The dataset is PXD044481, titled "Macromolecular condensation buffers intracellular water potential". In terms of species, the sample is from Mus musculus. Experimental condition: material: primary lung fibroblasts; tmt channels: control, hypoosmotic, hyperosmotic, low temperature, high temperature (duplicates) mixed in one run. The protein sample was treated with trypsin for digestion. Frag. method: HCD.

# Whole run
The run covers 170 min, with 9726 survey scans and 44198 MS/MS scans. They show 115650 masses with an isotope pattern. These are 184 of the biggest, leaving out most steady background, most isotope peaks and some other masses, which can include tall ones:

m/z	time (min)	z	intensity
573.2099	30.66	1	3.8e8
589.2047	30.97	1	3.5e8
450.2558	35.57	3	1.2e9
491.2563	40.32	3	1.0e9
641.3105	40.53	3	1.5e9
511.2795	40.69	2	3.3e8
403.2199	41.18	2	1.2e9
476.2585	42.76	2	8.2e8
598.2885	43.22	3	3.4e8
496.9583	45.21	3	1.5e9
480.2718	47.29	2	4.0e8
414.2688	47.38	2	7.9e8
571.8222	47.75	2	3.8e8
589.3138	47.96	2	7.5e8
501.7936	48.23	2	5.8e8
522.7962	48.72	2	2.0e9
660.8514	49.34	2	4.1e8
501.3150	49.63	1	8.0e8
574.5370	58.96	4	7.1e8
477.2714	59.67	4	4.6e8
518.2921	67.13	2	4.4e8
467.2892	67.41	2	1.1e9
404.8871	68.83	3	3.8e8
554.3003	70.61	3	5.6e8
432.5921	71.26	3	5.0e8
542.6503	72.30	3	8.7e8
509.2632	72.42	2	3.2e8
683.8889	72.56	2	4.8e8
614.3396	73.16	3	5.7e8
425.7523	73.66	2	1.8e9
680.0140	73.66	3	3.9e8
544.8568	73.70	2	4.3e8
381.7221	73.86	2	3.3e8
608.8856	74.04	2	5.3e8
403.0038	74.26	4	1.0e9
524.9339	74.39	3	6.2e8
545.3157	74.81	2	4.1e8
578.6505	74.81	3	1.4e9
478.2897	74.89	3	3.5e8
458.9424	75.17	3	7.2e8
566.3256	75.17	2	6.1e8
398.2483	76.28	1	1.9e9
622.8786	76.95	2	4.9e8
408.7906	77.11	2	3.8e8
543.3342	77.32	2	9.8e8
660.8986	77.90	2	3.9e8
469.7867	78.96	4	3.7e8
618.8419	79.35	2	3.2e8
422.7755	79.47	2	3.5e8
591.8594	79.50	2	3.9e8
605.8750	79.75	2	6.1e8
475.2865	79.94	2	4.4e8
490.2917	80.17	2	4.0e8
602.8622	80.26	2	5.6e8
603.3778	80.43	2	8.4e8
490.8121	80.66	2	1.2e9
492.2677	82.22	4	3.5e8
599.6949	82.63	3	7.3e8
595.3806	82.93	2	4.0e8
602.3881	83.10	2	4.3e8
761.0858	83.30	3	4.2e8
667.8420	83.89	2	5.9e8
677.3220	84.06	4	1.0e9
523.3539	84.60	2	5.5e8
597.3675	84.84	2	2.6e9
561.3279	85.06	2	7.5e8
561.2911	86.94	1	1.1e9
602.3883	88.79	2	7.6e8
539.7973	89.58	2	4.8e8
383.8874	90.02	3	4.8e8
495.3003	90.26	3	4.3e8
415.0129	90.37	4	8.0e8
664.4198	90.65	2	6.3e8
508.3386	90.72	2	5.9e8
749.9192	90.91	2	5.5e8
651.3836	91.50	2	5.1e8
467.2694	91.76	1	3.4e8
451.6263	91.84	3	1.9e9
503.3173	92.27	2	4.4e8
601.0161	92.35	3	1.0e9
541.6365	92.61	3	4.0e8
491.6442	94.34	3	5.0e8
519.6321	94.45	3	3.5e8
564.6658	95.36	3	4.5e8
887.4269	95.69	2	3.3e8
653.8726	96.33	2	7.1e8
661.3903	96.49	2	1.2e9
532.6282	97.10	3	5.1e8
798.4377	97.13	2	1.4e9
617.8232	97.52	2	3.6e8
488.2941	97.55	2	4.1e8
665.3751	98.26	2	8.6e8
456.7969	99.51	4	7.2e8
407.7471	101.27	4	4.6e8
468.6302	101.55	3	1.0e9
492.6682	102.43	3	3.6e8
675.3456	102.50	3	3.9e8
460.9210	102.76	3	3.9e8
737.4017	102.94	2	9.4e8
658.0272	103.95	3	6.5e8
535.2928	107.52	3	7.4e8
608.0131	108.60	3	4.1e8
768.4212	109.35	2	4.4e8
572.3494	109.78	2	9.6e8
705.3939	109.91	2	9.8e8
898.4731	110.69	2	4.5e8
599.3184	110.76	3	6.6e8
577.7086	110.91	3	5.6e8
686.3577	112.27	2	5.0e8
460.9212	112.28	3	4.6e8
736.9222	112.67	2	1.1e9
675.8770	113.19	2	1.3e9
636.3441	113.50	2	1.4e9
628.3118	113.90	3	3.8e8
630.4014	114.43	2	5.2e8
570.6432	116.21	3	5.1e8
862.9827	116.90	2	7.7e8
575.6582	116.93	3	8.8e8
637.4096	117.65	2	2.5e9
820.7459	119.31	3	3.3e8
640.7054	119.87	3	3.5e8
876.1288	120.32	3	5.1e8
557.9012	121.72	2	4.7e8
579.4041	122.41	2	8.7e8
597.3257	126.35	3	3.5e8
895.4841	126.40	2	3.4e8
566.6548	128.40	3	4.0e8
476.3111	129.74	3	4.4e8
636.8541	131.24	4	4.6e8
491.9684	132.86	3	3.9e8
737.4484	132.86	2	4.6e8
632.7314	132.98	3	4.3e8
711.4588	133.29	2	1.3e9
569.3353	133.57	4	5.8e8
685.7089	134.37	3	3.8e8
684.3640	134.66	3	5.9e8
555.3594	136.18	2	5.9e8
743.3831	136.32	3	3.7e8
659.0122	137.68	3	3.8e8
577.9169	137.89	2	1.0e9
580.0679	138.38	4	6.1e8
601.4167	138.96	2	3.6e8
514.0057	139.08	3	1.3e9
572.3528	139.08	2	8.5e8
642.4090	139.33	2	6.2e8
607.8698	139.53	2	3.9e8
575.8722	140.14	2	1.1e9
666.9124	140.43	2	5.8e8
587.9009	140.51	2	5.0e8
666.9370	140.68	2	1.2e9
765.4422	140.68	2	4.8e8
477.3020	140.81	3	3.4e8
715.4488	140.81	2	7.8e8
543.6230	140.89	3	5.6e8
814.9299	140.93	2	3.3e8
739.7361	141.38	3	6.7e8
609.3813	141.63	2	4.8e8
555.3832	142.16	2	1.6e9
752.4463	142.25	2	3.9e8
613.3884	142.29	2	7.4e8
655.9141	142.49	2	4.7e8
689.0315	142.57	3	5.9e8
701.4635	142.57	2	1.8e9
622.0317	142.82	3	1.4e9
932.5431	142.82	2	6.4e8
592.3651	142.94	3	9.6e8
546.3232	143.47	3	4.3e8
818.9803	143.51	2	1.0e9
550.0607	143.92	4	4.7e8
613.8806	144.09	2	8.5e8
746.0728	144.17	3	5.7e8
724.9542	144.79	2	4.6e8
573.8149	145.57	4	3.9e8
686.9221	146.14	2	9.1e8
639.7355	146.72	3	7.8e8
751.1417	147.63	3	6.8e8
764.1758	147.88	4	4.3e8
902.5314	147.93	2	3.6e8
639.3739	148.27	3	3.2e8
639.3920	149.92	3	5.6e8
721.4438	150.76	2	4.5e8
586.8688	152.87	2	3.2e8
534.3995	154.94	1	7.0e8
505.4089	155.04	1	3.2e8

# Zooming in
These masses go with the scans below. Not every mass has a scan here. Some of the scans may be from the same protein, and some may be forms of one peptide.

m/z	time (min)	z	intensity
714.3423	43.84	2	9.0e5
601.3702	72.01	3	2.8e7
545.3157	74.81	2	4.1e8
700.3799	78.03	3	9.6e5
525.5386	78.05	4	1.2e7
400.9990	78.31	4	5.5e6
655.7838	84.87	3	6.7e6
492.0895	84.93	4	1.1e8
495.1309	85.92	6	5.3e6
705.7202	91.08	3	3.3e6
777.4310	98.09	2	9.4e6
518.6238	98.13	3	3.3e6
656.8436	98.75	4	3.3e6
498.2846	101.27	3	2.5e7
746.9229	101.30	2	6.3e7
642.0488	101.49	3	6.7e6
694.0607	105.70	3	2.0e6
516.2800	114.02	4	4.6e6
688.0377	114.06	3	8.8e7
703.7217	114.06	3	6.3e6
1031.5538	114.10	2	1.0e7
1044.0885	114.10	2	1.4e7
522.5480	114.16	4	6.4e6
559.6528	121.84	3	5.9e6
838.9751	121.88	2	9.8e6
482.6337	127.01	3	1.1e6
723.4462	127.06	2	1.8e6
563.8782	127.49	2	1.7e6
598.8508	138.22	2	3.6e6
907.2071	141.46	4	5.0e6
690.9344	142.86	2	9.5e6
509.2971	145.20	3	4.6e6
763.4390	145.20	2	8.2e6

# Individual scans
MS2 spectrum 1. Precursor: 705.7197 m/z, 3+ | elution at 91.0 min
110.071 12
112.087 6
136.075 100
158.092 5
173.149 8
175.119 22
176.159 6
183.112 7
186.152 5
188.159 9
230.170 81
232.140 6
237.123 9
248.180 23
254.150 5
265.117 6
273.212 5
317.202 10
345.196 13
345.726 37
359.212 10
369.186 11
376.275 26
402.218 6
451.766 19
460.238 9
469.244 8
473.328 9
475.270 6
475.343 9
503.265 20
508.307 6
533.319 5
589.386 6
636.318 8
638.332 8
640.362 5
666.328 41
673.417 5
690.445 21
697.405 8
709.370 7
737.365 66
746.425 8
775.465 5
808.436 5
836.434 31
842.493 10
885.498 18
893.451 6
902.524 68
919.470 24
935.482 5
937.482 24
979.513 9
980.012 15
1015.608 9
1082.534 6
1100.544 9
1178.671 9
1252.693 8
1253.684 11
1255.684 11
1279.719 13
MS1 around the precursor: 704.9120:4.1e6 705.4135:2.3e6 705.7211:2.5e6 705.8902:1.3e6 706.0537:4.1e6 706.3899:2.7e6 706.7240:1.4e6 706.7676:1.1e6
Fragment ions:
m/z 175.119: y1 +R
m/z 232.140: y2 +G
m/z 690.445: y4 +K[+229.1629]T
m/z 345.726: y4++
m/z 902.524: y6 +PD
m/z 451.766: y6++
m/z 1015.608: y7 +I
m/z 508.307: y7++
m/z 1178.671: y8 +Y
m/z 1279.719: y9 +T
m/z 640.362: y9++
m/z 345.196: b1 +[+229.1629]-D
m/z 402.218: b2 +G
m/z 503.265: b3 +T
m/z 666.328: b4 +Y
m/z 737.365: b5 +A
m/z 836.434: b6 +V
m/z 937.482: b7 +T
m/z 1100.544: b8 +Y
m/z 158.092: y1-NH3
m/z 673.417: y4-NH3
m/z 885.498: y6-NH3
m/z 919.470: b7-H2O
m/z 1082.534: b8-H2O
m/z 317.202: a1
m/z 475.270: a3
m/z 638.332: a4
m/z 709.370: a5
m/z 808.436: a6
m/z 237.123: TY-CO internal
m/z 265.117: TY internal
m/z 112.087: R-NH3 immonium
m/z 136.075: Y immonium
m/z 230.170: tag ion
First choice: [+229.1629]-DGTYAVTYIPDK[+229.1629]TGR (99%)
From: Filamin-B (Flnb, Q80X90)

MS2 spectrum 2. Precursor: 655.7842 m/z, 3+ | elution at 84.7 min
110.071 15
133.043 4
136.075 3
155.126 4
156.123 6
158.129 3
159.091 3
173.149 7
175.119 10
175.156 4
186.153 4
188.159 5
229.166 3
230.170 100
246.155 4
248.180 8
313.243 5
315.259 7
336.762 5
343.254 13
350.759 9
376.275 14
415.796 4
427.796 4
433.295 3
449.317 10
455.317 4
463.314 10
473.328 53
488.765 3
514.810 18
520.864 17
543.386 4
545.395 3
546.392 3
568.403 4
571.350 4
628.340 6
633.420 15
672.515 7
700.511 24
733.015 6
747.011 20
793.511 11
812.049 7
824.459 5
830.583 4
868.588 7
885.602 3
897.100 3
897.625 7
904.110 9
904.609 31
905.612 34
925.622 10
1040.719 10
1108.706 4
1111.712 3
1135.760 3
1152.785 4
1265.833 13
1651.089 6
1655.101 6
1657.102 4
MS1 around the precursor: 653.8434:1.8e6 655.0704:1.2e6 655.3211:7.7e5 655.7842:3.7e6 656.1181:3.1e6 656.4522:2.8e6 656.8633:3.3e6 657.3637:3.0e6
Fragment ions:
m/z 376.275: y1 +K[+229.1629]
m/z 473.328: y2 +P
m/z 830.583: y3 +K[+229.1629]
m/z 415.796: y3++
m/z 1040.719: y5 +PL
m/z 520.864: y5++
m/z 1265.833: y8 +PGA
m/z 633.420: y8++
m/z 812.049: y9++ +K[+229.1629]
m/z 343.254: b1 +[+229.1629]-L
m/z 700.511: b2 +K[+229.1629]
m/z 350.759: b2++
m/z 427.796: b4++ +PG
m/z 925.622: b5 +A
m/z 463.314: b5++
m/z 1135.760: b7 +PL
m/z 747.011: b8++ +K[+229.1629]
m/z 455.317: y2-H2O
m/z 315.259: a1
m/z 672.515: a2
m/z 897.625: a5
m/z 568.403: PLK[+229.1629] internal
m/z 793.511: PGAPLK[+229.1629] internal
m/z 230.170: tag ion
First choice: [+229.1629]-LK[+229.1629]PGAPLK[+229.1629]PK[+229.1629] (99%)
From: Filamin-B (Flnb, Q80X90)

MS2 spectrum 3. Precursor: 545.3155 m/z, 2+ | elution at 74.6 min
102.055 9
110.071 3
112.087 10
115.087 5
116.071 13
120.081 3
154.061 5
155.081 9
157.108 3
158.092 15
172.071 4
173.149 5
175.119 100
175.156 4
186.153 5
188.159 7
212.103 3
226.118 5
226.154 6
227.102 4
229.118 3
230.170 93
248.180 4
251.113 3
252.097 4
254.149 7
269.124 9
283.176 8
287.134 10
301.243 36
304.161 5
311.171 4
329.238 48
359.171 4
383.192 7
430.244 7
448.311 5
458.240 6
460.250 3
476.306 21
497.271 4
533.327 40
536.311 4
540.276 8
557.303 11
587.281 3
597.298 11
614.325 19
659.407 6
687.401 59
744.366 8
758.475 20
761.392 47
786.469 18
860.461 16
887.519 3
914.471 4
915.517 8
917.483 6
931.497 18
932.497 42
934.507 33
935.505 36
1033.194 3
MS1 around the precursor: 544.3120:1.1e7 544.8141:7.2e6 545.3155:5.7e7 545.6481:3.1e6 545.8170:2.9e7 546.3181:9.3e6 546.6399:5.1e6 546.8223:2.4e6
Fragment ions:
m/z 175.119: y1 +R
m/z 304.161: y2 +E
m/z 460.250: y4 +GV
m/z 557.303: y5 +P
m/z 614.325: y6 +G
m/z 761.392: y7 +F
m/z 329.238: b1 +[+229.1629]-V
m/z 476.306: b2 +F
m/z 533.327: b3 +G
m/z 687.401: b5 +PG
m/z 786.469: b6 +V
m/z 915.517: b7 +E
m/z 157.108: y1-H2O
m/z 158.092: y1-NH3
m/z 287.134: y2-NH3
m/z 540.276: y5-NH3
m/z 597.298: y6-NH3
m/z 744.366: y7-NH3
m/z 301.243: a1
m/z 448.311: a2
m/z 659.407: a5
m/z 758.475: a6
m/z 887.519: a7
m/z 536.311: prec-H2O++
m/z 155.081: GP internal
m/z 212.103: GPG internal
m/z 229.118: VE internal
m/z 254.149: PGV internal
m/z 311.171: GPGV internal
m/z 359.171: FGPG internal
m/z 383.192: PGVE internal
m/z 102.055: E immonium
m/z 112.087: R-NH3 immonium
m/z 120.081: F immonium
m/z 230.170: tag ion
First choice: [+229.1629]-VFGPGVER (99%)
From: Filamin-B (Flnb, Q80X90)

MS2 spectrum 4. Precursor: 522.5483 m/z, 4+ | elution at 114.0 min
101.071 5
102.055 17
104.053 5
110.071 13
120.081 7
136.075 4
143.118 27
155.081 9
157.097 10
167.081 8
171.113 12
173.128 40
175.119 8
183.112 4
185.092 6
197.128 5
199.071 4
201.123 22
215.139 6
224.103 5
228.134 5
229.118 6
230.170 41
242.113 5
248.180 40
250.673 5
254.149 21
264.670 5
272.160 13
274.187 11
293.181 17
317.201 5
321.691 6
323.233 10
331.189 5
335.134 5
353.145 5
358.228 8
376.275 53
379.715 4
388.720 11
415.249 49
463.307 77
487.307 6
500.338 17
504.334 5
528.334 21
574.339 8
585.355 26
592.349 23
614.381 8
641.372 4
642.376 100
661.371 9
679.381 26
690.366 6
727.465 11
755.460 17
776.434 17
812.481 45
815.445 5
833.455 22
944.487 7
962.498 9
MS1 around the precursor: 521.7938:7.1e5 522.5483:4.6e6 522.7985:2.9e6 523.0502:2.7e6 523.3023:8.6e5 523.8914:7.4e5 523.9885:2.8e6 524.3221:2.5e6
Fragment ions:
m/z 376.275: y1 +K[+229.1629]
m/z 463.307: y2 +S
m/z 592.349: y3 +E
m/z 679.381: y4 +S
m/z 776.434: y5 +P
m/z 388.720: y5++
m/z 833.455: y6 +G
m/z 962.498: y7 +E
m/z 358.228: b2 +[+229.1629]-GA
m/z 415.249: b3 +G
m/z 528.334: b4 +I
m/z 585.355: b5 +G
m/z 642.376: b6 +G
m/z 755.460: b7 +L
m/z 812.481: b8 +G
m/z 574.339: y3-H2O
m/z 661.371: y4-H2O
m/z 331.189: y4-H2O++
m/z 379.715: y5-H2O++
m/z 815.445: y6-H2O
m/z 944.487: y7-H2O
m/z 500.338: a4
m/z 614.381: a6
m/z 727.465: a7
m/z 143.118: GI-CO internal
m/z 155.081: GP internal
m/z 157.097: PS-CO internal
m/z 167.081: PS-H2O internal
m/z 171.113: GI internal
m/z 173.128: TV-CO internal
m/z 183.112: TV-H2O internal
m/z 185.092: PS internal
m/z 197.128: IT-H2O internal
m/z 201.123: TV internal
m/z 215.139: IT internal
m/z 224.103: GPS-H2O internal
m/z 228.134: GIG internal
m/z 229.118: VE internal
m/z 242.113: GPS internal
m/z 254.149: GIT-H2O internal
m/z 272.160: GIT internal
m/z 102.055: E immonium
m/z 230.170: tag ion
First choice: [+229.1629]-GAGIGGLGITVEGPSESK[+229.1629] (99%)
From: Filamin-B (Flnb, Q80X90)

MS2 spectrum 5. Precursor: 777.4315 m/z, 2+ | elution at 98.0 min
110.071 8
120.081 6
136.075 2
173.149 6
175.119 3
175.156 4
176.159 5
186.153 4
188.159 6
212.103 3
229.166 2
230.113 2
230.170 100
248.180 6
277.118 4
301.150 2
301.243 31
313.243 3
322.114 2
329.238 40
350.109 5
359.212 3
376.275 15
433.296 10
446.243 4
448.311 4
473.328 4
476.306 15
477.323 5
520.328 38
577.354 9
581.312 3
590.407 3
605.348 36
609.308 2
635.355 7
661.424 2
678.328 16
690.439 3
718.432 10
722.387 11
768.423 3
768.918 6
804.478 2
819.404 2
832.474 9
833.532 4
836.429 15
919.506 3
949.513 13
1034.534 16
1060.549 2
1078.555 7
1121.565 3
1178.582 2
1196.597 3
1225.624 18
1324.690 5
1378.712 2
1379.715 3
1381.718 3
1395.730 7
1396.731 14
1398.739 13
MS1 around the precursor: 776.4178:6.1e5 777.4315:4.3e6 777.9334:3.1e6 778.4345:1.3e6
Fragment ions:
m/z 376.275: y1 +K[+229.1629]
m/z 433.296: y2 +G
m/z 520.328: y3 +S
m/z 635.355: y4 +D
m/z 722.387: y5 +S
m/z 836.429: y6 +N
m/z 949.513: y7 +L
m/z 1078.555: y8 +E
m/z 1225.624: y9 +F
m/z 329.238: b1 +[+229.1629]-V
m/z 476.306: b2 +F
m/z 605.348: b3 +E
m/z 718.432: b4 +L
m/z 832.474: b5 +N
m/z 919.506: b6 +S
m/z 1034.534: b7 +D
m/z 1121.565: b8 +S
m/z 1178.582: b9 +G
m/z 819.404: y6-NH3
m/z 1060.549: y8-H2O
m/z 301.243: a1
m/z 448.311: a2
m/z 577.354: a3
m/z 690.439: a4
m/z 804.478: a5
m/z 768.423: prec-H2O++
m/z 768.918: prec-NH3++
m/z 277.118: FE internal
m/z 120.081: F immonium
m/z 230.170: tag ion
First choice: [+229.1629]-VFELNSDSGK[+229.1629] (99%)
From: BSD domain-containing protein 1 (Bsdc1, Q80Y55)

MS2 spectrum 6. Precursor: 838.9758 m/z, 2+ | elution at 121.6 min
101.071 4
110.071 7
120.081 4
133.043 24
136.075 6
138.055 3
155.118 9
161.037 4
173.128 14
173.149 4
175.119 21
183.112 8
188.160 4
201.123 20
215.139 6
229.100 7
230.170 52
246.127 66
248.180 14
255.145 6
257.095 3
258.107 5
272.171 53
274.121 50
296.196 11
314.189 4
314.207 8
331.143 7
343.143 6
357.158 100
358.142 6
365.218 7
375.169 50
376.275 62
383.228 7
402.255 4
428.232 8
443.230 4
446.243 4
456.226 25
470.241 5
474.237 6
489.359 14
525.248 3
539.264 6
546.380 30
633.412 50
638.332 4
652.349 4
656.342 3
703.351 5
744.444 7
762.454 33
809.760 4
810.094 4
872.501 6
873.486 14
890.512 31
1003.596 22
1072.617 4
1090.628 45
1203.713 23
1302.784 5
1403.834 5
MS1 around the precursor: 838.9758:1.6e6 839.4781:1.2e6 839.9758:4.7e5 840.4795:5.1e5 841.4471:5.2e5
Fragment ions:
m/z 376.275: y1 +K[+229.1629]
m/z 489.359: y2 +L
m/z 546.380: y3 +G
m/z 633.412: y4 +S
m/z 762.454: y5 +E
m/z 890.512: y6 +Q
m/z 1003.596: y7 +L
m/z 1090.628: y8 +S
m/z 1203.713: y9 +L
m/z 1302.784: y10 +V
m/z 1403.834: y11 +T
m/z 274.121: b2 +C[+57.0215]L
m/z 375.169: b3 +T
m/z 474.237: b4 +V
m/z 744.444: y5-H2O
m/z 872.501: y6-H2O
m/z 873.486: y6-NH3
m/z 1072.617: y8-H2O
m/z 357.158: b3-H2O
m/z 456.226: b4-H2O
m/z 656.342: b6-H2O
m/z 133.043: a1
m/z 246.127: a2
m/z 446.243: a4
m/z 173.128: TV-CO internal
m/z 183.112: TV-H2O internal
m/z 201.123: TV internal
m/z 215.139: LT internal
m/z 258.107: QE internal
m/z 296.196: LTV-H2O internal
m/z 314.207: LTV internal
m/z 101.071: Q immonium
m/z 230.170: tag ion
First choice: C[+57.0215]LTVLSLQESGLK[+229.1629] (99%)
From: Filamin-B (Flnb, Q80X90)

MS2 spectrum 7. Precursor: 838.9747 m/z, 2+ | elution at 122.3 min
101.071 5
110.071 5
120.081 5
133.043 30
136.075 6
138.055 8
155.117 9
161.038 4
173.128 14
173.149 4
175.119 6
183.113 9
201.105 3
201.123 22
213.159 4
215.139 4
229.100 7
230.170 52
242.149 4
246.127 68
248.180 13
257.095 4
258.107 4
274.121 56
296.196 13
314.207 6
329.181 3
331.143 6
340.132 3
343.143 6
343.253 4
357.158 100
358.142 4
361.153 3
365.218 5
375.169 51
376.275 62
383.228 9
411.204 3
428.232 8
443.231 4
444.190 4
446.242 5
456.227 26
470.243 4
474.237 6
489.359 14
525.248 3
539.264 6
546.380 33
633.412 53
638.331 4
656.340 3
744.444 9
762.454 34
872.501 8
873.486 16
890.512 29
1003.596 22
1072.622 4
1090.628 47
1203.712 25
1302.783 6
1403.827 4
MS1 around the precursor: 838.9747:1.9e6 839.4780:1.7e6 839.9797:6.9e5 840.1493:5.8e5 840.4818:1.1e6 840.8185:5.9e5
Same precursor as scan 6. Shared peaks include that scan's y4, y5, y6, y7, y8, y9, y10 and y11.
Fragment ions:
m/z 376.275: y1 +K[+229.1629]
m/z 489.359: y2 +L
m/z 546.380: y3 +G
m/z 633.412: y4 +S
m/z 762.454: y5 +E
m/z 890.512: y6 +Q
m/z 1003.596: y7 +L
m/z 1090.628: y8 +S
m/z 1203.712: y9 +L
m/z 1302.783: y10 +V
m/z 1403.827: y11 +T
m/z 274.121: b2 +C[+57.0215]L
m/z 375.169: b3 +T
m/z 474.237: b4 +V
m/z 744.444: y5-H2O
m/z 872.501: y6-H2O
m/z 873.486: y6-NH3
m/z 1072.622: y8-H2O
m/z 357.158: b3-H2O
m/z 456.227: b4-H2O
m/z 656.340: b6-H2O
m/z 133.043: a1
m/z 246.127: a2
m/z 446.242: a4
m/z 173.128: TV-CO internal
m/z 183.113: TV-H2O internal
m/z 201.123: TV internal
m/z 213.159: VL internal
m/z 215.139: LT internal
m/z 242.149: LQ internal
m/z 258.107: QE internal
m/z 296.196: LTV-H2O internal
m/z 314.207: LTV internal
m/z 329.181: SLQ internal
m/z 101.071: Q immonium
m/z 230.170: tag ion
First choice: C[+57.0215]LTVLSLQESGLK[+229.1629] (99%)
From: Filamin-B (Flnb, Q80X90)

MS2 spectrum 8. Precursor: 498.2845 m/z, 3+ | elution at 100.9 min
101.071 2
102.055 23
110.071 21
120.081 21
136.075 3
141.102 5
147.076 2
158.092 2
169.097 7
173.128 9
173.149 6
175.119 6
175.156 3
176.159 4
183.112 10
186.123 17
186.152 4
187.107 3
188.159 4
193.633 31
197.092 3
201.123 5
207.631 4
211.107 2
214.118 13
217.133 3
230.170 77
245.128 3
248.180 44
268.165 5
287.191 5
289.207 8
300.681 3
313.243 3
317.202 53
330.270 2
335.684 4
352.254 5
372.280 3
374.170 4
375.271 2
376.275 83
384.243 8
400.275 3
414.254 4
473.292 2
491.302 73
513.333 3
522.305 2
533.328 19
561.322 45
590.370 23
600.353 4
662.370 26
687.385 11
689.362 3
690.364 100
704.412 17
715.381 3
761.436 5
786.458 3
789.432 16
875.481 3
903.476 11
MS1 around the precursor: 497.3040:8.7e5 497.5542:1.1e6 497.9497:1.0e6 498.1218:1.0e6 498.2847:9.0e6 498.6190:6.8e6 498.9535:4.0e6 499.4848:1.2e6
Fragment ions:
m/z 376.275: y1 +K[+229.1629]
m/z 491.302: y2 +D
m/z 590.370: y3 +V
m/z 704.412: y4 +N
m/z 317.202: b1 +[+229.1629]-S
m/z 414.254: b2 +P
m/z 561.322: b3 +F
m/z 690.364: b4 +E
m/z 789.432: b5 +V
m/z 903.476: b6 +N
m/z 473.292: y2-H2O
m/z 687.385: y4-NH3
m/z 786.458: y5-NH3
m/z 289.207: a1
m/z 533.328: a3
m/z 662.370: a4
m/z 761.436: a5
m/z 875.481: a6
m/z 186.123: VN-CO internal
m/z 214.118: VN internal
m/z 217.133: PF-CO internal
m/z 245.128: PF internal
m/z 374.170: PFE internal
m/z 102.055: E immonium
m/z 120.081: F immonium
m/z 230.170: tag ion
First choice: [+229.1629]-SPFEVNVDK[+229.1629] (99%)
From: Filamin-B (Flnb, Q80X90)

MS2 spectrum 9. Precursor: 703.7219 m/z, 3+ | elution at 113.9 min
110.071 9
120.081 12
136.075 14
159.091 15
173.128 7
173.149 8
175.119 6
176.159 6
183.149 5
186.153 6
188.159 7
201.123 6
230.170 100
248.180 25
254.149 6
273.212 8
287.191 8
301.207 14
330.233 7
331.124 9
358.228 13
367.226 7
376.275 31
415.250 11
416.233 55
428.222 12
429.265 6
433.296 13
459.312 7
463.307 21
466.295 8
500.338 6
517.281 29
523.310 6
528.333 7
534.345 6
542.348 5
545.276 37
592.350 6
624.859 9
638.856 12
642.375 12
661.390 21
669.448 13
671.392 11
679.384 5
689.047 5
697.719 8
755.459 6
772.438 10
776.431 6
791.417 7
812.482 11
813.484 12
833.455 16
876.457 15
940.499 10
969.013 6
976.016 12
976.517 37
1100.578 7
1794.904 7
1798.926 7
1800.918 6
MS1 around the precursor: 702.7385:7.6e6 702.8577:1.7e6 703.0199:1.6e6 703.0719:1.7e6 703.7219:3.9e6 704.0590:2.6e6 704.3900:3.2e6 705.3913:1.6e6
Compared with scan 4, this peptide measures about 21.98 Da heavier. The peaks in common include that scan's b7, b8, y1, y2, y3, y4, y5 and y6.
Fragment ions:
m/z 376.275: y1 +K[+229.1629]
m/z 463.307: y2 +S
m/z 592.350: y3 +E
m/z 679.384: y4 +S
m/z 776.431: y5 +P
m/z 833.455: y6 +G
m/z 791.417: y14++
m/z 287.191: b1 +[+229.1629]-G
m/z 358.228: b2 +A
m/z 415.250: b3 +G
m/z 528.333: b4 +I
m/z 642.375: b6 +GG
m/z 755.459: b7 +L
m/z 812.482: b8 +G
m/z 330.233: a2
m/z 500.338: a4
m/z 697.719: prec-H2O+++
m/z 230.170: tag ion
First choice: [+229.1629]-GAGIGGLGITVEGPSESK[+229.1629], carrying a sodium ion in place of a proton (+21.982 Da) at an undetermined site (90%)
From: Filamin-B (Flnb, Q80X90)

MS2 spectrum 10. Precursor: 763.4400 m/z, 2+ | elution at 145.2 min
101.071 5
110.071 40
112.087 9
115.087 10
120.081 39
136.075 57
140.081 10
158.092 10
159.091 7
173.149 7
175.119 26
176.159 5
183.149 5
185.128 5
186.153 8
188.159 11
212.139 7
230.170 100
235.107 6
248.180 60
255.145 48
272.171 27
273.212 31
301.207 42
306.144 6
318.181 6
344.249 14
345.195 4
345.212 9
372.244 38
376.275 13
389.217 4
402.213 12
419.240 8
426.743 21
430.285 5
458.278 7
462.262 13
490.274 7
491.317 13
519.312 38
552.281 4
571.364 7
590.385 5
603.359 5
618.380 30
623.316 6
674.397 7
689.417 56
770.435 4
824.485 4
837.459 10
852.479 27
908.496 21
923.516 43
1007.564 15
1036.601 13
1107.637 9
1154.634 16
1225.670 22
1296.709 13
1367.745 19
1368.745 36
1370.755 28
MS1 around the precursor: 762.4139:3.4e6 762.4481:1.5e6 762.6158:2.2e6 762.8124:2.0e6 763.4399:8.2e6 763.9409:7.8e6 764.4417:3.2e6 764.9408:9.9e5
Fragment ions:
m/z 175.119: y1 +R
m/z 272.171: y2 +P
m/z 419.240: y3 +F
m/z 490.274: y4 +A
m/z 603.359: y5 +L
m/z 674.397: y6 +A
m/z 837.459: y7 +Y
m/z 908.496: y8 +A
m/z 1007.564: y9 +V
m/z 1154.634: y10 +F
m/z 1225.670: y11 +A
m/z 301.207: b1 +[+229.1629]-A
m/z 372.244: b2 +A
m/z 519.312: b3 +F
m/z 618.380: b4 +V
m/z 689.417: b5 +A
m/z 852.479: b6 +Y
m/z 923.516: b7 +A
m/z 1036.601: b8 +L
m/z 1107.637: b9 +A
m/z 158.092: y1-NH3
m/z 255.145: y2-NH3
m/z 402.213: y3-NH3
m/z 273.212: a1
m/z 344.249: a2
m/z 491.317: a3
m/z 590.385: a4
m/z 824.485: a6
m/z 185.128: AL internal
m/z 235.107: AY internal
m/z 306.144: AYA internal
m/z 318.181: AFV internal
m/z 389.217: AFVA internal
m/z 112.087: R-NH3 immonium
m/z 120.081: F immonium
m/z 136.075: Y immonium
m/z 230.170: tag ion
First choice: [+229.1629]-AAFVAYALAFPR (99%)
From: Nicotinate phosphoribosyltransferase (Naprt, Q8CC86)

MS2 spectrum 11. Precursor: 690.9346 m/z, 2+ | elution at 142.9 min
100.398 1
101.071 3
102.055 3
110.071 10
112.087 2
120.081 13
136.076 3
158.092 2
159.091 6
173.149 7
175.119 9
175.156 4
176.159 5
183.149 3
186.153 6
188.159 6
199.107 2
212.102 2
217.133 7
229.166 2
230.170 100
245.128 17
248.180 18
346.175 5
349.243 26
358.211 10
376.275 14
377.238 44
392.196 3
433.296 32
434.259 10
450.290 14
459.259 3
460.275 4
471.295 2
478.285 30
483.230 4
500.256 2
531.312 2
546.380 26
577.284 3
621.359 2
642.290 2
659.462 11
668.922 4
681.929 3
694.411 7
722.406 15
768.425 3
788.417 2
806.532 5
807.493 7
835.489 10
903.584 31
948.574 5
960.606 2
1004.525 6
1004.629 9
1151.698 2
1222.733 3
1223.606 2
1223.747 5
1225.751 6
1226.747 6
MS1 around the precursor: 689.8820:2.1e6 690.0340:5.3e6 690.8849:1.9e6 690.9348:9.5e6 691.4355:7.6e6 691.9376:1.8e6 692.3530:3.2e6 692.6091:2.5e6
Fragment ions:
m/z 376.275: y1 +K[+229.1629]
m/z 433.296: y2 +G
m/z 546.380: y3 +L
m/z 659.462: y4 +I
m/z 806.532: y5 +F
m/z 903.584: y6 +P
m/z 1004.629: y7 +T
m/z 377.238: b1 +[+229.1629]-F
m/z 478.285: b2 +T
m/z 722.406: b4 +PF
m/z 835.489: b5 +I
m/z 948.574: b6 +L
m/z 460.275: b2-H2O
m/z 349.243: a1
m/z 450.290: a2
m/z 694.411: a4
m/z 807.493: a5
m/z 681.929: prec-H2O++
m/z 199.107: TP internal
m/z 217.133: PF-CO internal
m/z 245.128: PF internal
m/z 346.175: TPF internal
m/z 358.211: PFI internal
m/z 459.259: TPFI internal
m/z 471.295: PFIL internal
m/z 120.081: F immonium
m/z 230.170: tag ion
First choice: [+229.1629]-FTPFILGK[+229.1629] (99%)
From: Ephrin-A1 (Efna1, P52793)

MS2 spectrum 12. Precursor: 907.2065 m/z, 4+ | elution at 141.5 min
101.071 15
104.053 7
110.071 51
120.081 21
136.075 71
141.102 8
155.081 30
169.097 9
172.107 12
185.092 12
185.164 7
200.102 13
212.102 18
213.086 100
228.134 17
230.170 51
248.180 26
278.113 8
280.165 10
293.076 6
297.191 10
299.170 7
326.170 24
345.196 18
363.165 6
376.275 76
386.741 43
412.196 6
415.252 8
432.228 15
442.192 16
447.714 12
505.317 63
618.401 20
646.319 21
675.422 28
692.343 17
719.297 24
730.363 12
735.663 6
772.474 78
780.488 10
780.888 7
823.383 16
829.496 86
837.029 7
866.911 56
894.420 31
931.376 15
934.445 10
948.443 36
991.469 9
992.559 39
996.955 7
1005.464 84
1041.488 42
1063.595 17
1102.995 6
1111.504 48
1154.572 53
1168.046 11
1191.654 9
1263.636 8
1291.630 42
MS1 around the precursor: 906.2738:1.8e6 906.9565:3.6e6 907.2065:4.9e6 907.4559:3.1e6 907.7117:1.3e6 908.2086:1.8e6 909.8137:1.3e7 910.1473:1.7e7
Fragment ions:
m/z 376.275: y1 +K[+229.1629]
m/z 505.317: y2 +E
m/z 618.401: y3 +L
m/z 675.422: y4 +G
m/z 772.474: y5 +P
m/z 386.741: y5++
m/z 829.496: y6 +G
m/z 415.252: y6++
m/z 992.559: y7 +Y
m/z 1063.595: y8 +A
m/z 1191.654: y9 +Q
m/z 345.196: b1 +[+229.1629]-D
m/z 432.228: b2 +S
m/z 692.343: b4 +PY
m/z 823.383: b5 +M
m/z 894.420: b6 +A
m/z 1041.488: b7 +F
m/z 1154.572: b8 +I
m/z 1291.630: b9 +H
m/z 646.319: b9++
m/z 730.363: b11++ +PA
m/z 780.888: b12++ +T
m/z 866.911: b14++ +GD
m/z 948.443: b15++ +Y
m/z 1005.464: b16++ +N
m/z 1111.504: b18++ +PD
m/z 1168.046: b19++ +L
m/z 996.955: b16-NH3++
m/z 1102.995: b18-NH3++
m/z 1263.636: a9
m/z 141.102: PA-CO internal
m/z 155.081: GP internal
m/z 169.097: PA internal
m/z 172.107: QA-CO internal
m/z 185.092: SP internal
m/z 200.102: QA internal
m/z 212.102: NP internal
m/z 213.086: PD internal
m/z 228.134: VQ internal
m/z 278.113: YN internal
m/z 299.170: VQA internal
m/z 326.170: PDL internal
m/z 363.165: QAY internal
m/z 442.192: PATGD internal
m/z 101.071: Q immonium
m/z 104.053: M immonium
m/z 110.071: H immonium
m/z 120.081: F immonium
m/z 136.075: Y immonium
m/z 230.170: tag ion
First choice: [+229.1629]-DSPYMAFIHPATGDYNPDLVQAYGPGLEK[+229.1629] at M+1 (99%)
From: Filamin-B (Flnb, Q80X90)

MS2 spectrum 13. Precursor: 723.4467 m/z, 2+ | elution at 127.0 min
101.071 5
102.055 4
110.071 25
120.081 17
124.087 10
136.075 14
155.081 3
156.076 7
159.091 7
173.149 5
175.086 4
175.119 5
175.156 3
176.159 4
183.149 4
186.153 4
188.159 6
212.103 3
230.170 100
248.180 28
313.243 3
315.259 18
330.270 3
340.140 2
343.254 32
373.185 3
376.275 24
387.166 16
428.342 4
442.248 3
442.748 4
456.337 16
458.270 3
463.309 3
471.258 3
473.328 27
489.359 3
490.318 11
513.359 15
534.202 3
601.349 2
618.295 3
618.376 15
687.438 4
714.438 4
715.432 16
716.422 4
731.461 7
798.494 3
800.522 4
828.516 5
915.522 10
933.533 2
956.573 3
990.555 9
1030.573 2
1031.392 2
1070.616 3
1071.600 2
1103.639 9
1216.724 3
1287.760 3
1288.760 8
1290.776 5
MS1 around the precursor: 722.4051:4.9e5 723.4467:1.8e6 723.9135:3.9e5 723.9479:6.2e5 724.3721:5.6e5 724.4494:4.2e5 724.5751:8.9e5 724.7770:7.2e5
Fragment ions:
m/z 376.275: y1 +K[+229.1629]
m/z 490.318: y2 +N
m/z 618.376: y3 +Q
m/z 731.461: y4 +I
m/z 933.533: y5 +W[+15.9949]
m/z 990.555: y6 +G
m/z 1103.639: y7 +L
m/z 343.254: b1 +[+229.1629]-L
m/z 456.337: b2 +L
m/z 513.359: b3 +G
m/z 715.432: b4 +W[+15.9949]
m/z 828.516: b5 +I
m/z 956.573: b6 +Q
m/z 1070.616: b7 +N
m/z 601.349: y3-NH3
m/z 315.259: a1
m/z 428.342: a2
m/z 687.438: a4
m/z 800.522: a5
m/z 714.438: prec-H2O++
m/z 373.185: LGW[+15.9949] internal
m/z 101.071: Q immonium
m/z 159.091: W immonium
m/z 230.170: tag ion
First choice: [+229.1629]-LLGW[+15.9949]IQNK[+229.1629] (90%)
From: Filamin-B (Flnb, Q80X90) (or a close relative)

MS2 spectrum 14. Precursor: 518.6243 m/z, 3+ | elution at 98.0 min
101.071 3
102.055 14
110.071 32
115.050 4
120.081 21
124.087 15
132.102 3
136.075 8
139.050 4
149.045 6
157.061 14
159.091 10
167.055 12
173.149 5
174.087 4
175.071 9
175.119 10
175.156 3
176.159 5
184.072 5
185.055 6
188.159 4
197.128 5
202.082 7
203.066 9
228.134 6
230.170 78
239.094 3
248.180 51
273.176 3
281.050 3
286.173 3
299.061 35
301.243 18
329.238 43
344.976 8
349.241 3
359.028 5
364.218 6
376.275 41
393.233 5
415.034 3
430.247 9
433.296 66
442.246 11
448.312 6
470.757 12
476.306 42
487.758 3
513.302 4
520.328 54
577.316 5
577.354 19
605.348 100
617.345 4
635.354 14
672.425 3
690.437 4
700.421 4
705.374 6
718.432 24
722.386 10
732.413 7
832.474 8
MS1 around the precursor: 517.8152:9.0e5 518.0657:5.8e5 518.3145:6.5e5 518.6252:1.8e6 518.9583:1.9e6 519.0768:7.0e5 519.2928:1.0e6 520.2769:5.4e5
The same neutral mass as scan 5, in a different charge state and at about the same time. Shared peaks include that scan's b3, b4, b5, y1, y2, y3, y4 and y5.
Fragment ions:
m/z 376.275: y1 +K[+229.1629]
m/z 433.296: y2 +G
m/z 520.328: y3 +S
m/z 635.354: y4 +D
m/z 722.386: y5 +S
m/z 329.238: b1 +[+229.1629]-V
m/z 476.306: b2 +F
m/z 605.348: b3 +E
m/z 718.432: b4 +L
m/z 832.474: b5 +N
m/z 617.345: y4-H2O
m/z 700.421: b4-H2O
m/z 301.243: a1
m/z 448.312: a2
m/z 577.354: a3
m/z 690.437: a4
m/z 174.087: NS-CO internal
m/z 175.071: SD-CO internal
m/z 184.072: NS-H2O internal
m/z 185.055: SD-H2O internal
m/z 202.082: NS internal
m/z 203.066: SD internal
m/z 228.134: LN internal
m/z 102.055: E immonium
m/z 120.081: F immonium
m/z 230.170: tag ion
First choice: [+229.1629]-VFELNSDSGK[+229.1629] (99%)
From: BSD domain-containing protein 1 (Bsdc1, Q80Y55)

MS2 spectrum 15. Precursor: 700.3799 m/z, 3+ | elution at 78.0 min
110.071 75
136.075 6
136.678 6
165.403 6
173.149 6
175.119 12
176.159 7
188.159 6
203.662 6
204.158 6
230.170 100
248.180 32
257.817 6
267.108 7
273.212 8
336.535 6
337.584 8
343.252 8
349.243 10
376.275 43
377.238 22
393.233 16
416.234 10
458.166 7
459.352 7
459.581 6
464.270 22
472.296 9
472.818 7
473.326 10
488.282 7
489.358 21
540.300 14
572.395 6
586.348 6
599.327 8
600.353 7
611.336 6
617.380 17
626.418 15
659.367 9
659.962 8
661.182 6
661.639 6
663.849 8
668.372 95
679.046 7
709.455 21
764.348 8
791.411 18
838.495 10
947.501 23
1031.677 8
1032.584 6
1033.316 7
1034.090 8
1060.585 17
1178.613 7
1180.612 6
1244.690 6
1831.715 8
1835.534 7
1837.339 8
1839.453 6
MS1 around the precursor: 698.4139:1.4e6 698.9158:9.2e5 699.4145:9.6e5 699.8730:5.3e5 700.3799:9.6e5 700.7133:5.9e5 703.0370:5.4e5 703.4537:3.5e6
Fragment ions:
m/z 376.275: y1 +K[+229.1629]
m/z 489.358: y2 +I
m/z 626.418: y3 +H
m/z 393.233: b1 +[+229.1629]-Y
m/z 464.270: b2 +A
m/z 791.411: b5 +PTE
m/z 947.501: b7 +VG
m/z 1060.585: b8 +L
m/z 599.327: b9++ +H
m/z 663.849: b10++ +E
m/z 709.455: y4-CH4SO
m/z 838.495: y5-CH4SO
m/z 1032.584: a8
m/z 679.046: prec-CH4SO+++
m/z 110.071: H immonium
m/z 136.075: Y immonium
m/z 230.170: tag ion
First choice: [+229.1629]-YAPTEVGLHEM[+15.9949]HIK[+229.1629] (99%)
From: Filamin-B (Flnb, Q80X90)

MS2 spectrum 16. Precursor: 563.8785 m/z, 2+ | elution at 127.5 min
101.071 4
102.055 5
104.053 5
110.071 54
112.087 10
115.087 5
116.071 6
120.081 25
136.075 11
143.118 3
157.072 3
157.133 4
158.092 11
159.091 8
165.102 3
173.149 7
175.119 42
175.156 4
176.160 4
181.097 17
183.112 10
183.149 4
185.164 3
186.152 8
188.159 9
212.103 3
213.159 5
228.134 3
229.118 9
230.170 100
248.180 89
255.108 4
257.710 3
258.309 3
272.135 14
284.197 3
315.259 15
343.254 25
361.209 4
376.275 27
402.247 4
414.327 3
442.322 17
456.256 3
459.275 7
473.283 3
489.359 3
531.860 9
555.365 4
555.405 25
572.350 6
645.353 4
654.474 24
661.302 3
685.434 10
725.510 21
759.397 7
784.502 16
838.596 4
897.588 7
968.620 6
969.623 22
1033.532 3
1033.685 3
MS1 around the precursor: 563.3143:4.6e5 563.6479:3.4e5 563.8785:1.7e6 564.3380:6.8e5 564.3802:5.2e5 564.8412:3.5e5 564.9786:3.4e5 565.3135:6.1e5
Fragment ions:
m/z 175.119: y1 +R
m/z 402.247: y3 +LN
m/z 473.283: y4 +A
m/z 572.350: y5 +V
m/z 685.434: y6 +L
m/z 784.502: y7 +V
m/z 343.254: b1 +[+229.1629]-L
m/z 442.322: b2 +V
m/z 555.405: b3 +L
m/z 654.474: b4 +V
m/z 725.510: b5 +A
m/z 838.596: b6 +L
m/z 158.092: y1-NH3
m/z 272.135: y2-NH3
m/z 456.256: y4-NH3
m/z 315.259: a1
m/z 414.327: a2
m/z 555.365: prec-NH3++
m/z 284.197: LVA internal
m/z 112.087: R-NH3 immonium
m/z 230.170: tag ion
First choice: [+229.1629]-LVLVALNR (99%)
From: Leucine-rich repeat serine/threonine-protein kinase 2 (Lrrk2, Q5S006)

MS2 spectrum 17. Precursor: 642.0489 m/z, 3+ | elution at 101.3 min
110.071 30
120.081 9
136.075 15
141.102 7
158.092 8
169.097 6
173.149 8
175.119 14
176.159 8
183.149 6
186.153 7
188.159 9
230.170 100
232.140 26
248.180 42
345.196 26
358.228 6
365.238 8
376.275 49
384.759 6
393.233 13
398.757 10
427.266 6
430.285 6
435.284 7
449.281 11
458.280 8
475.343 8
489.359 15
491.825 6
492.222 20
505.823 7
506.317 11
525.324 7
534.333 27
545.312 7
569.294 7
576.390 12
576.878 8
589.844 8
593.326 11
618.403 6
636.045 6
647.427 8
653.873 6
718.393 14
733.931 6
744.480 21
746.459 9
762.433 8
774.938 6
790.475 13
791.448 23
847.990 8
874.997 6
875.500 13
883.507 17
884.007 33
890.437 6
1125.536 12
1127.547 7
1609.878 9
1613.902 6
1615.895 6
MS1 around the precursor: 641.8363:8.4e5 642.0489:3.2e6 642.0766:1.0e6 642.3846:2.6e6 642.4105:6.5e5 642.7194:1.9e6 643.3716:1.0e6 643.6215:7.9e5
Fragment ions:
m/z 376.275: y1 +K[+229.1629]
m/z 489.359: y2 +L
m/z 618.403: y3 +E
m/z 746.459: y4 +Q
m/z 875.500: y5 +E
m/z 733.931: y8++ +SFK[+229.1629]
m/z 790.475: y9++ +L
m/z 345.196: b1 +[+229.1629]-D
m/z 458.280: b2 +L
m/z 545.312: b3 +S
m/z 525.324: b5++ +FK[+229.1629]
m/z 589.844: b6++ +E
m/z 653.873: b7++ +Q
m/z 718.393: b8++ +E
m/z 774.938: b9++ +L
m/z 430.285: a2
m/z 636.045: prec-H2O+++
m/z 762.433: FK[+229.1629]EQ internal
m/z 120.081: F immonium
m/z 230.170: tag ion
First choice: [+229.1629]-DLSFK[+229.1629]EQELK[+229.1629] (99%)
From: Mitogen-activated protein kinase kinase kinase 20 (Map3k20, Q9ESL4)

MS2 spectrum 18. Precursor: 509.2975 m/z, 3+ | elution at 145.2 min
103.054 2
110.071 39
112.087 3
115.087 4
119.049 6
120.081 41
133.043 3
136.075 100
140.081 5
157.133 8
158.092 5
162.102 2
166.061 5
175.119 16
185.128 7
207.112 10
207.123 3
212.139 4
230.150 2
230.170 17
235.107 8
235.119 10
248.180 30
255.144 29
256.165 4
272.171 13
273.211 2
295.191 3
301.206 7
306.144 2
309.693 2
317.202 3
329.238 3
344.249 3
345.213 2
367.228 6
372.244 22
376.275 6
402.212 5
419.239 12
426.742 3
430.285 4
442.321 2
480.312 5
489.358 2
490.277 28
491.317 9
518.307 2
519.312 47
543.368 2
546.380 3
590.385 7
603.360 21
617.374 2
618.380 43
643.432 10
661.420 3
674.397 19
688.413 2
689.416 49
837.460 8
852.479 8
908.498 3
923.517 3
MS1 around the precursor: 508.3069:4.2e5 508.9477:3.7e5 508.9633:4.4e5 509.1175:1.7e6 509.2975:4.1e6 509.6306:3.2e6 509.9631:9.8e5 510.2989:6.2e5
The same neutral mass as scan 10, in a different charge state and at about the same time. The peaks in common include that scan's y1, y2, y3, y4, y5, y6, y7 and y8.
Fragment ions:
m/z 175.119: y1 +R
m/z 272.171: y2 +P
m/z 419.239: y3 +F
m/z 490.277: y4 +A
m/z 603.360: y5 +L
m/z 674.397: y6 +A
m/z 837.460: y7 +Y
m/z 908.498: y8 +A
m/z 301.206: b1 +[+229.1629]-A
m/z 372.244: b2 +A
m/z 519.312: b3 +F
m/z 618.380: b4 +V
m/z 689.416: b5 +A
m/z 852.479: b6 +Y
m/z 923.517: b7 +A
m/z 158.092: y1-NH3
m/z 255.144: y2-NH3
m/z 402.212: y3-NH3
m/z 273.211: a1
m/z 344.249: a2
m/z 491.317: a3
m/z 590.385: a4
m/z 661.420: a5
m/z 157.133: AL-CO internal
m/z 185.128: AL internal
m/z 207.112: AY-CO internal
m/z 235.107: AY internal
m/z 256.165: ALA internal
m/z 306.144: AYA internal
m/z 112.087: R-NH3 immonium
m/z 120.081: F immonium
m/z 136.075: Y immonium
m/z 230.170: tag ion
First choice: [+229.1629]-AAFVAYALAFPR (99%)
From: Nicotinate phosphoribosyltransferase (Naprt, Q8CC86)

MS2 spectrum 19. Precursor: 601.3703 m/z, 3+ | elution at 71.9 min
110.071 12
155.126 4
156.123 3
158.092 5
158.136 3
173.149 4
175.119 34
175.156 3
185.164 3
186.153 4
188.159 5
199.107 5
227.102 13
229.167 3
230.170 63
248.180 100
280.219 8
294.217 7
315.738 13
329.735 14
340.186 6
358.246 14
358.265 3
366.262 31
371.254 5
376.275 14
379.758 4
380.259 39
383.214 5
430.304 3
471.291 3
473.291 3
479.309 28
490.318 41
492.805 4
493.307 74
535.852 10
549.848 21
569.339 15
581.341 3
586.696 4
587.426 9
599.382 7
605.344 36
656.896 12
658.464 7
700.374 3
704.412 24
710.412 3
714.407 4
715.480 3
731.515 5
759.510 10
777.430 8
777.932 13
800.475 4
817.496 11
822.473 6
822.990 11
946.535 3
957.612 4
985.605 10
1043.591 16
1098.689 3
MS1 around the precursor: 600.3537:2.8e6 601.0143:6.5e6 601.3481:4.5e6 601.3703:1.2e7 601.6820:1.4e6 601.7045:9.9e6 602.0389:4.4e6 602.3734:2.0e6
Fragment ions:
m/z 376.275: y1 +K[+229.1629]
m/z 490.318: y2 +N
m/z 605.344: y3 +D
m/z 704.412: y4 +V
m/z 817.496: y5 +I
m/z 946.535: y6 +E
m/z 1043.591: y7 +P
m/z 587.426: b1 +[+229.1629]-K[+229.1629]
m/z 294.217: b1++
m/z 658.464: b2 +A
m/z 329.735: b2++
m/z 759.510: b3 +T
m/z 380.259: b3++
m/z 985.605: b5 +PE
m/z 493.307: b5++
m/z 1098.689: b6 +I
m/z 549.848: b6++
m/z 599.382: b7++ +V
m/z 656.896: b8++ +D
m/z 358.265: y1-H2O
m/z 473.291: y2-NH3
m/z 800.475: y5-NH3
m/z 371.254: b3-H2O++
m/z 731.515: a3
m/z 957.612: a5
m/z 199.107: TP internal
m/z 227.102: PE internal
m/z 340.186: PEI internal
m/z 230.170: tag ion
First choice: [+229.1629]-K[+229.1629]ATPEIVDNK[+229.1629] (99%)
From: Filamin-B (Flnb, Q80X90)

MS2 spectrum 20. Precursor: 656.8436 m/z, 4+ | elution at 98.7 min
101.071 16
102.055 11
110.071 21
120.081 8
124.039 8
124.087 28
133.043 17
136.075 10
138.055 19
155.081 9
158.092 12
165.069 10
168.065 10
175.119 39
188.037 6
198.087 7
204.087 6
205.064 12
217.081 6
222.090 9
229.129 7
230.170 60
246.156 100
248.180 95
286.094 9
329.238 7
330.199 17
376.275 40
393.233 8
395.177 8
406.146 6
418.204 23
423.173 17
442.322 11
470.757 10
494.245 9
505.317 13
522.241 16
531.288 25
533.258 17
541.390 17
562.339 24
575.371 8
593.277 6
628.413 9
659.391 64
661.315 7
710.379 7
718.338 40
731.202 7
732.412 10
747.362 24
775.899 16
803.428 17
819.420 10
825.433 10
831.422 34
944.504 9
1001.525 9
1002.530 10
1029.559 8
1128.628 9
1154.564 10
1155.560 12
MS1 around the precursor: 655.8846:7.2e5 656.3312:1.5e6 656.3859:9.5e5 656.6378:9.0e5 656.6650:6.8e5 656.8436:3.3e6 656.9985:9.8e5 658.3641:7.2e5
Fragment ions:
m/z 175.119: y1 +R
m/z 246.156: y2 +A
m/z 418.204: y4 +GD
m/z 531.288: y5 +I
m/z 747.362: y7 +SE
m/z 710.379: b12++
m/z 775.899: b13++ +M
m/z 825.433: b14++ +V
m/z 158.092: y1-NH3
m/z 229.129: y2-NH3
m/z 101.071: Q immonium
m/z 102.055: E immonium
m/z 110.071: H immonium
m/z 230.170: tag ion
First choice: [+229.1629]-NGNHVANSPVSIMVVQSEIGDAR at M+1 (90%)
From: Filamin-B (Flnb, Q80X90)

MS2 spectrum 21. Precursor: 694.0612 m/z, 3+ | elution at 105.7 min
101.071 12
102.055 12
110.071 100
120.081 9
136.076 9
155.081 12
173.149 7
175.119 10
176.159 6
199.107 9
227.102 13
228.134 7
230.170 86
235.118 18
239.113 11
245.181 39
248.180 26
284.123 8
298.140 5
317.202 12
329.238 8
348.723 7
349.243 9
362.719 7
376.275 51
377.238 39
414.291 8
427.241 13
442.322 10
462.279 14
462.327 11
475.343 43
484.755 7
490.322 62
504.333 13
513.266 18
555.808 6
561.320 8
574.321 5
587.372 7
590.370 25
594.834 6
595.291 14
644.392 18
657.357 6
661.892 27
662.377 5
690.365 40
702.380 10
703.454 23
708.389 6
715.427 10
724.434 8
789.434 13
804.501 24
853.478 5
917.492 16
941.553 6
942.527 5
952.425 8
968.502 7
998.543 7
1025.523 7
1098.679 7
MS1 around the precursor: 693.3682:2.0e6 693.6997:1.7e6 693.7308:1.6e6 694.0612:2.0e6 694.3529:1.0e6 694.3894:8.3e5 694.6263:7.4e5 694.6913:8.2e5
Fragment ions:
m/z 376.275: y1 +K[+229.1629]
m/z 475.343: y2 +V
m/z 590.370: y3 +D
m/z 703.454: y4 +I
m/z 804.501: y5 +T
m/z 941.553: y6 +H
m/z 377.238: b1 +[+229.1629]-F
m/z 490.322: b2 +I
m/z 587.372: b3 +P
m/z 724.434: b4 +H
m/z 362.719: b4++
m/z 853.478: b5 +E
m/z 427.241: b5++
m/z 968.502: b6 +N[+0.9840]
m/z 484.755: b6++
m/z 1025.523: b7 +G
m/z 513.266: b7++
m/z 462.279: y6-H2O++
m/z 349.243: a1
m/z 462.327: a2
m/z 235.118: PH internal
m/z 239.113: HT internal
m/z 102.055: E immonium
m/z 110.071: H immonium
m/z 120.081: F immonium
m/z 230.170: tag ion
First choice: [+229.1629]-FIPHEN[+0.9840]GIHTIDVK[+229.1629] at M+1 (90%)
From: Filamin-B (Flnb, Q80X90)

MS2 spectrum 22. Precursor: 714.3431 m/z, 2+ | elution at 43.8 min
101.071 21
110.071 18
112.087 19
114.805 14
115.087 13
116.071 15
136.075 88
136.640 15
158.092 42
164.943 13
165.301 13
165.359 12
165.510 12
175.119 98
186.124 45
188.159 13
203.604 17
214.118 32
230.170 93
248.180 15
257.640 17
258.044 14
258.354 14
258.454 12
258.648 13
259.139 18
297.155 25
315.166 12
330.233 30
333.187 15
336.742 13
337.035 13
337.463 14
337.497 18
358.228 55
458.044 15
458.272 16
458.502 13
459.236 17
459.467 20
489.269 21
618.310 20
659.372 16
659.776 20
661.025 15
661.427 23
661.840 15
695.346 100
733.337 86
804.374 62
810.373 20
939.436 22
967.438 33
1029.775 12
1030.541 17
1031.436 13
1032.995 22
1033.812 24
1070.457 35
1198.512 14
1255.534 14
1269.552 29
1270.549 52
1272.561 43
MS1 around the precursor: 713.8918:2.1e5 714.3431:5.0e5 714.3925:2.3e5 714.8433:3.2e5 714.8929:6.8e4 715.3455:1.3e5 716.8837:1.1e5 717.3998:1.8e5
Fragment ions:
m/z 175.119: y1 +R
m/z 333.187: y3 +GT
m/z 695.346: y6 +AYQ
m/z 810.373: y7 +D
m/z 1070.457: y9 +ME
m/z 358.228: b1 +[+229.1629]-Q
m/z 489.269: b2 +M
m/z 618.310: b3 +E
m/z 733.337: b4 +D
m/z 804.374: b5 +A
m/z 967.438: b6 +Y
m/z 158.092: y1-NH3
m/z 259.139: y2-NH3
m/z 330.233: a1
m/z 101.071: Q immonium
m/z 112.087: R-NH3 immonium
m/z 136.075: Y immonium
m/z 230.170: tag ion
First choice: [+229.1629]-QMEDAYQGTR (99%)
From: NKAP domain containing 1 (Nkapd1, E9PUQ3)

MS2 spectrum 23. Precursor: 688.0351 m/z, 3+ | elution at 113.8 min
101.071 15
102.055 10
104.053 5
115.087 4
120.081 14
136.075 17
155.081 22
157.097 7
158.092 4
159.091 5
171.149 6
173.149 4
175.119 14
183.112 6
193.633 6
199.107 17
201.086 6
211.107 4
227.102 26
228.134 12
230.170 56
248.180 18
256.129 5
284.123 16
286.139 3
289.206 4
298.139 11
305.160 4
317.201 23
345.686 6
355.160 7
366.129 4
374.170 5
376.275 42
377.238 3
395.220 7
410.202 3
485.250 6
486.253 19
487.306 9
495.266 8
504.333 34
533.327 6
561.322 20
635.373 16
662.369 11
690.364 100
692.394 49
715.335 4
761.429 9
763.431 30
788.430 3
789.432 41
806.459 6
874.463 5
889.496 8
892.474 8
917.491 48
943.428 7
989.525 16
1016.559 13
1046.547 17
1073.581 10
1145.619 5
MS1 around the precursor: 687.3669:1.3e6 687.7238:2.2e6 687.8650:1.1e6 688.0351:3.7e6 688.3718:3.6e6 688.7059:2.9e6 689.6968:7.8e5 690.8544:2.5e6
Fragment ions:
m/z 376.275: y1 +K[+229.1629]
m/z 504.333: y2 +Q
m/z 635.373: y3 +M
m/z 692.394: y4 +G
m/z 763.431: y5 +A
m/z 892.474: y6 +E
m/z 989.525: y7 +P
m/z 495.266: y7++
m/z 1046.547: y8 +G
m/z 1145.619: y9 +V
m/z 317.201: b1 +[+229.1629]-S
m/z 561.322: b3 +PF
m/z 690.364: b4 +E
m/z 789.432: b5 +V
m/z 917.491: b6 +Q
m/z 1016.559: b7 +V
m/z 1073.581: b8 +G
m/z 487.306: y2-NH3
m/z 874.463: y6-H2O
m/z 289.206: a1
m/z 533.327: a3
m/z 662.369: a4
m/z 889.496: a6
m/z 155.081: GP internal
m/z 157.097: VG internal
m/z 199.107: PE-CO internal
m/z 201.086: EA internal
m/z 227.102: PE internal
m/z 228.134: VQ internal
m/z 284.123: GPE internal
m/z 298.139: PEA internal
m/z 355.160: GPEA internal
m/z 374.170: PFE internal
m/z 101.071: Q immonium
m/z 102.055: E immonium
m/z 104.053: M immonium
m/z 120.081: F immonium
m/z 230.170: tag ion
First choice: [+229.1629]-SPFEVQVGPEAGMQK[+229.1629] (90%)
From: Filamin-B (Flnb, Q80X90)

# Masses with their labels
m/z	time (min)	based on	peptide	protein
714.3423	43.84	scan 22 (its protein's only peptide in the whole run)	[+229.1629]-QMEDAYQGTR	Nkapd1 (rests on one peptide)
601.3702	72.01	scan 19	[+229.1629]-K[+229.1629]ATPEIVDNK[+229.1629]	Flnb
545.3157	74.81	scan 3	[+229.1629]-VFGPGVER	Flnb
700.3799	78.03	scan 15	[+229.1629]-YAPTEVGLHEM[+15.9949]HIK[+229.1629]	Flnb
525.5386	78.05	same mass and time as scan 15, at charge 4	[+229.1629]-YAPTEVGLHEM[+15.9949]HIK[+229.1629]	Flnb
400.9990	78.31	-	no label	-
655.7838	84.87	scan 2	[+229.1629]-LK[+229.1629]PGAPLK[+229.1629]PK[+229.1629]	Flnb
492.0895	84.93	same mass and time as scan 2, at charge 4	[+229.1629]-LK[+229.1629]PGAPLK[+229.1629]PK[+229.1629]	Flnb
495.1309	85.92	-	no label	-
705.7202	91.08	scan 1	[+229.1629]-DGTYAVTYIPDK[+229.1629]TGR	Flnb
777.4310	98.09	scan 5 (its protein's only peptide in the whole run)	[+229.1629]-VFELNSDSGK[+229.1629]	Bsdc1 (rests on one peptide)
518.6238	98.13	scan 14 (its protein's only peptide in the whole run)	[+229.1629]-VFELNSDSGK[+229.1629]	Bsdc1 (rests on one peptide)
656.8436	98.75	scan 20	[+229.1629]-NGNHVANSPVSIMVVQSEIGDAR at M+1	Flnb
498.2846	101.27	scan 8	[+229.1629]-SPFEVNVDK[+229.1629]	Flnb
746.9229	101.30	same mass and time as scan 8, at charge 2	[+229.1629]-SPFEVNVDK[+229.1629]	Flnb
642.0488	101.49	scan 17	[+229.1629]-DLSFK[+229.1629]EQELK[+229.1629]	Map3k20
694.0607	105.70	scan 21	[+229.1629]-FIPHEN[+0.9840]GIHTIDVK[+229.1629] at M+1	Flnb
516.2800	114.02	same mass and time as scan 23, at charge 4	[+229.1629]-SPFEVQVGPEAGMQK[+229.1629]	Flnb
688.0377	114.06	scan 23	[+229.1629]-SPFEVQVGPEAGMQK[+229.1629]	Flnb
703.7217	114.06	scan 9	[+229.1629]-GAGIGGLGITVEGPSESK[+229.1629] with a sodium ion in place of a proton (+21.982 Da) (unlocalised)	Flnb
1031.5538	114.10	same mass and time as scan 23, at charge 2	[+229.1629]-SPFEVQVGPEAGMQK[+229.1629]	Flnb
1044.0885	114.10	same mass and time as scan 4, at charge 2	[+229.1629]-GAGIGGLGITVEGPSESK[+229.1629]	Flnb
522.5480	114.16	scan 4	[+229.1629]-GAGIGGLGITVEGPSESK[+229.1629]	Flnb
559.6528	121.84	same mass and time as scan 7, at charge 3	C[+57.0215]LTVLSLQESGLK[+229.1629]	Flnb
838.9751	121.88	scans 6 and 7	C[+57.0215]LTVLSLQESGLK[+229.1629]	Flnb
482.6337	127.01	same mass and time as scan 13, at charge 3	[+229.1629]-LLGW[+15.9949]IQNK[+229.1629]	Flnb (or a close relative)
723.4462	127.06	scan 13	[+229.1629]-LLGW[+15.9949]IQNK[+229.1629]	Flnb (or a close relative)
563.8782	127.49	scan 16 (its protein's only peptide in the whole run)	[+229.1629]-LVLVALNR	Lrrk2 (rests on one peptide)
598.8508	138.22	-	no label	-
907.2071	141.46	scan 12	[+229.1629]-DSPYMAFIHPATGDYNPDLVQAYGPGLEK[+229.1629] at M+1	Flnb
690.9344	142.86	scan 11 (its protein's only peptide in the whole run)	[+229.1629]-FTPFILGK[+229.1629]	Efna1 (rests on one peptide)
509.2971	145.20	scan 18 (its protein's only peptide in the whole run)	[+229.1629]-AAFVAYALAFPR	Naprt (rests on one peptide)
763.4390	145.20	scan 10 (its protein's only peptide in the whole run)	[+229.1629]-AAFVAYALAFPR	Naprt (rests on one peptide)

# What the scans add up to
- Scans 1, 2, 3, 4, 6, 7, 8, 9, 12, 13, 15, 19, 20, 21 and 23: 13 peptides of Filamin-B (Flnb, Q80X90). These scans cover residues 145-152, 242-251, 341-349, 537-551, 629-657, 747-754, 1355-1372, 1573-1587, 1771-1780, 1788-1801, 1981-2003, 2289-2301 and 2347-2360 of its 2602 residues. 1 of the peptides could also come from a close relative.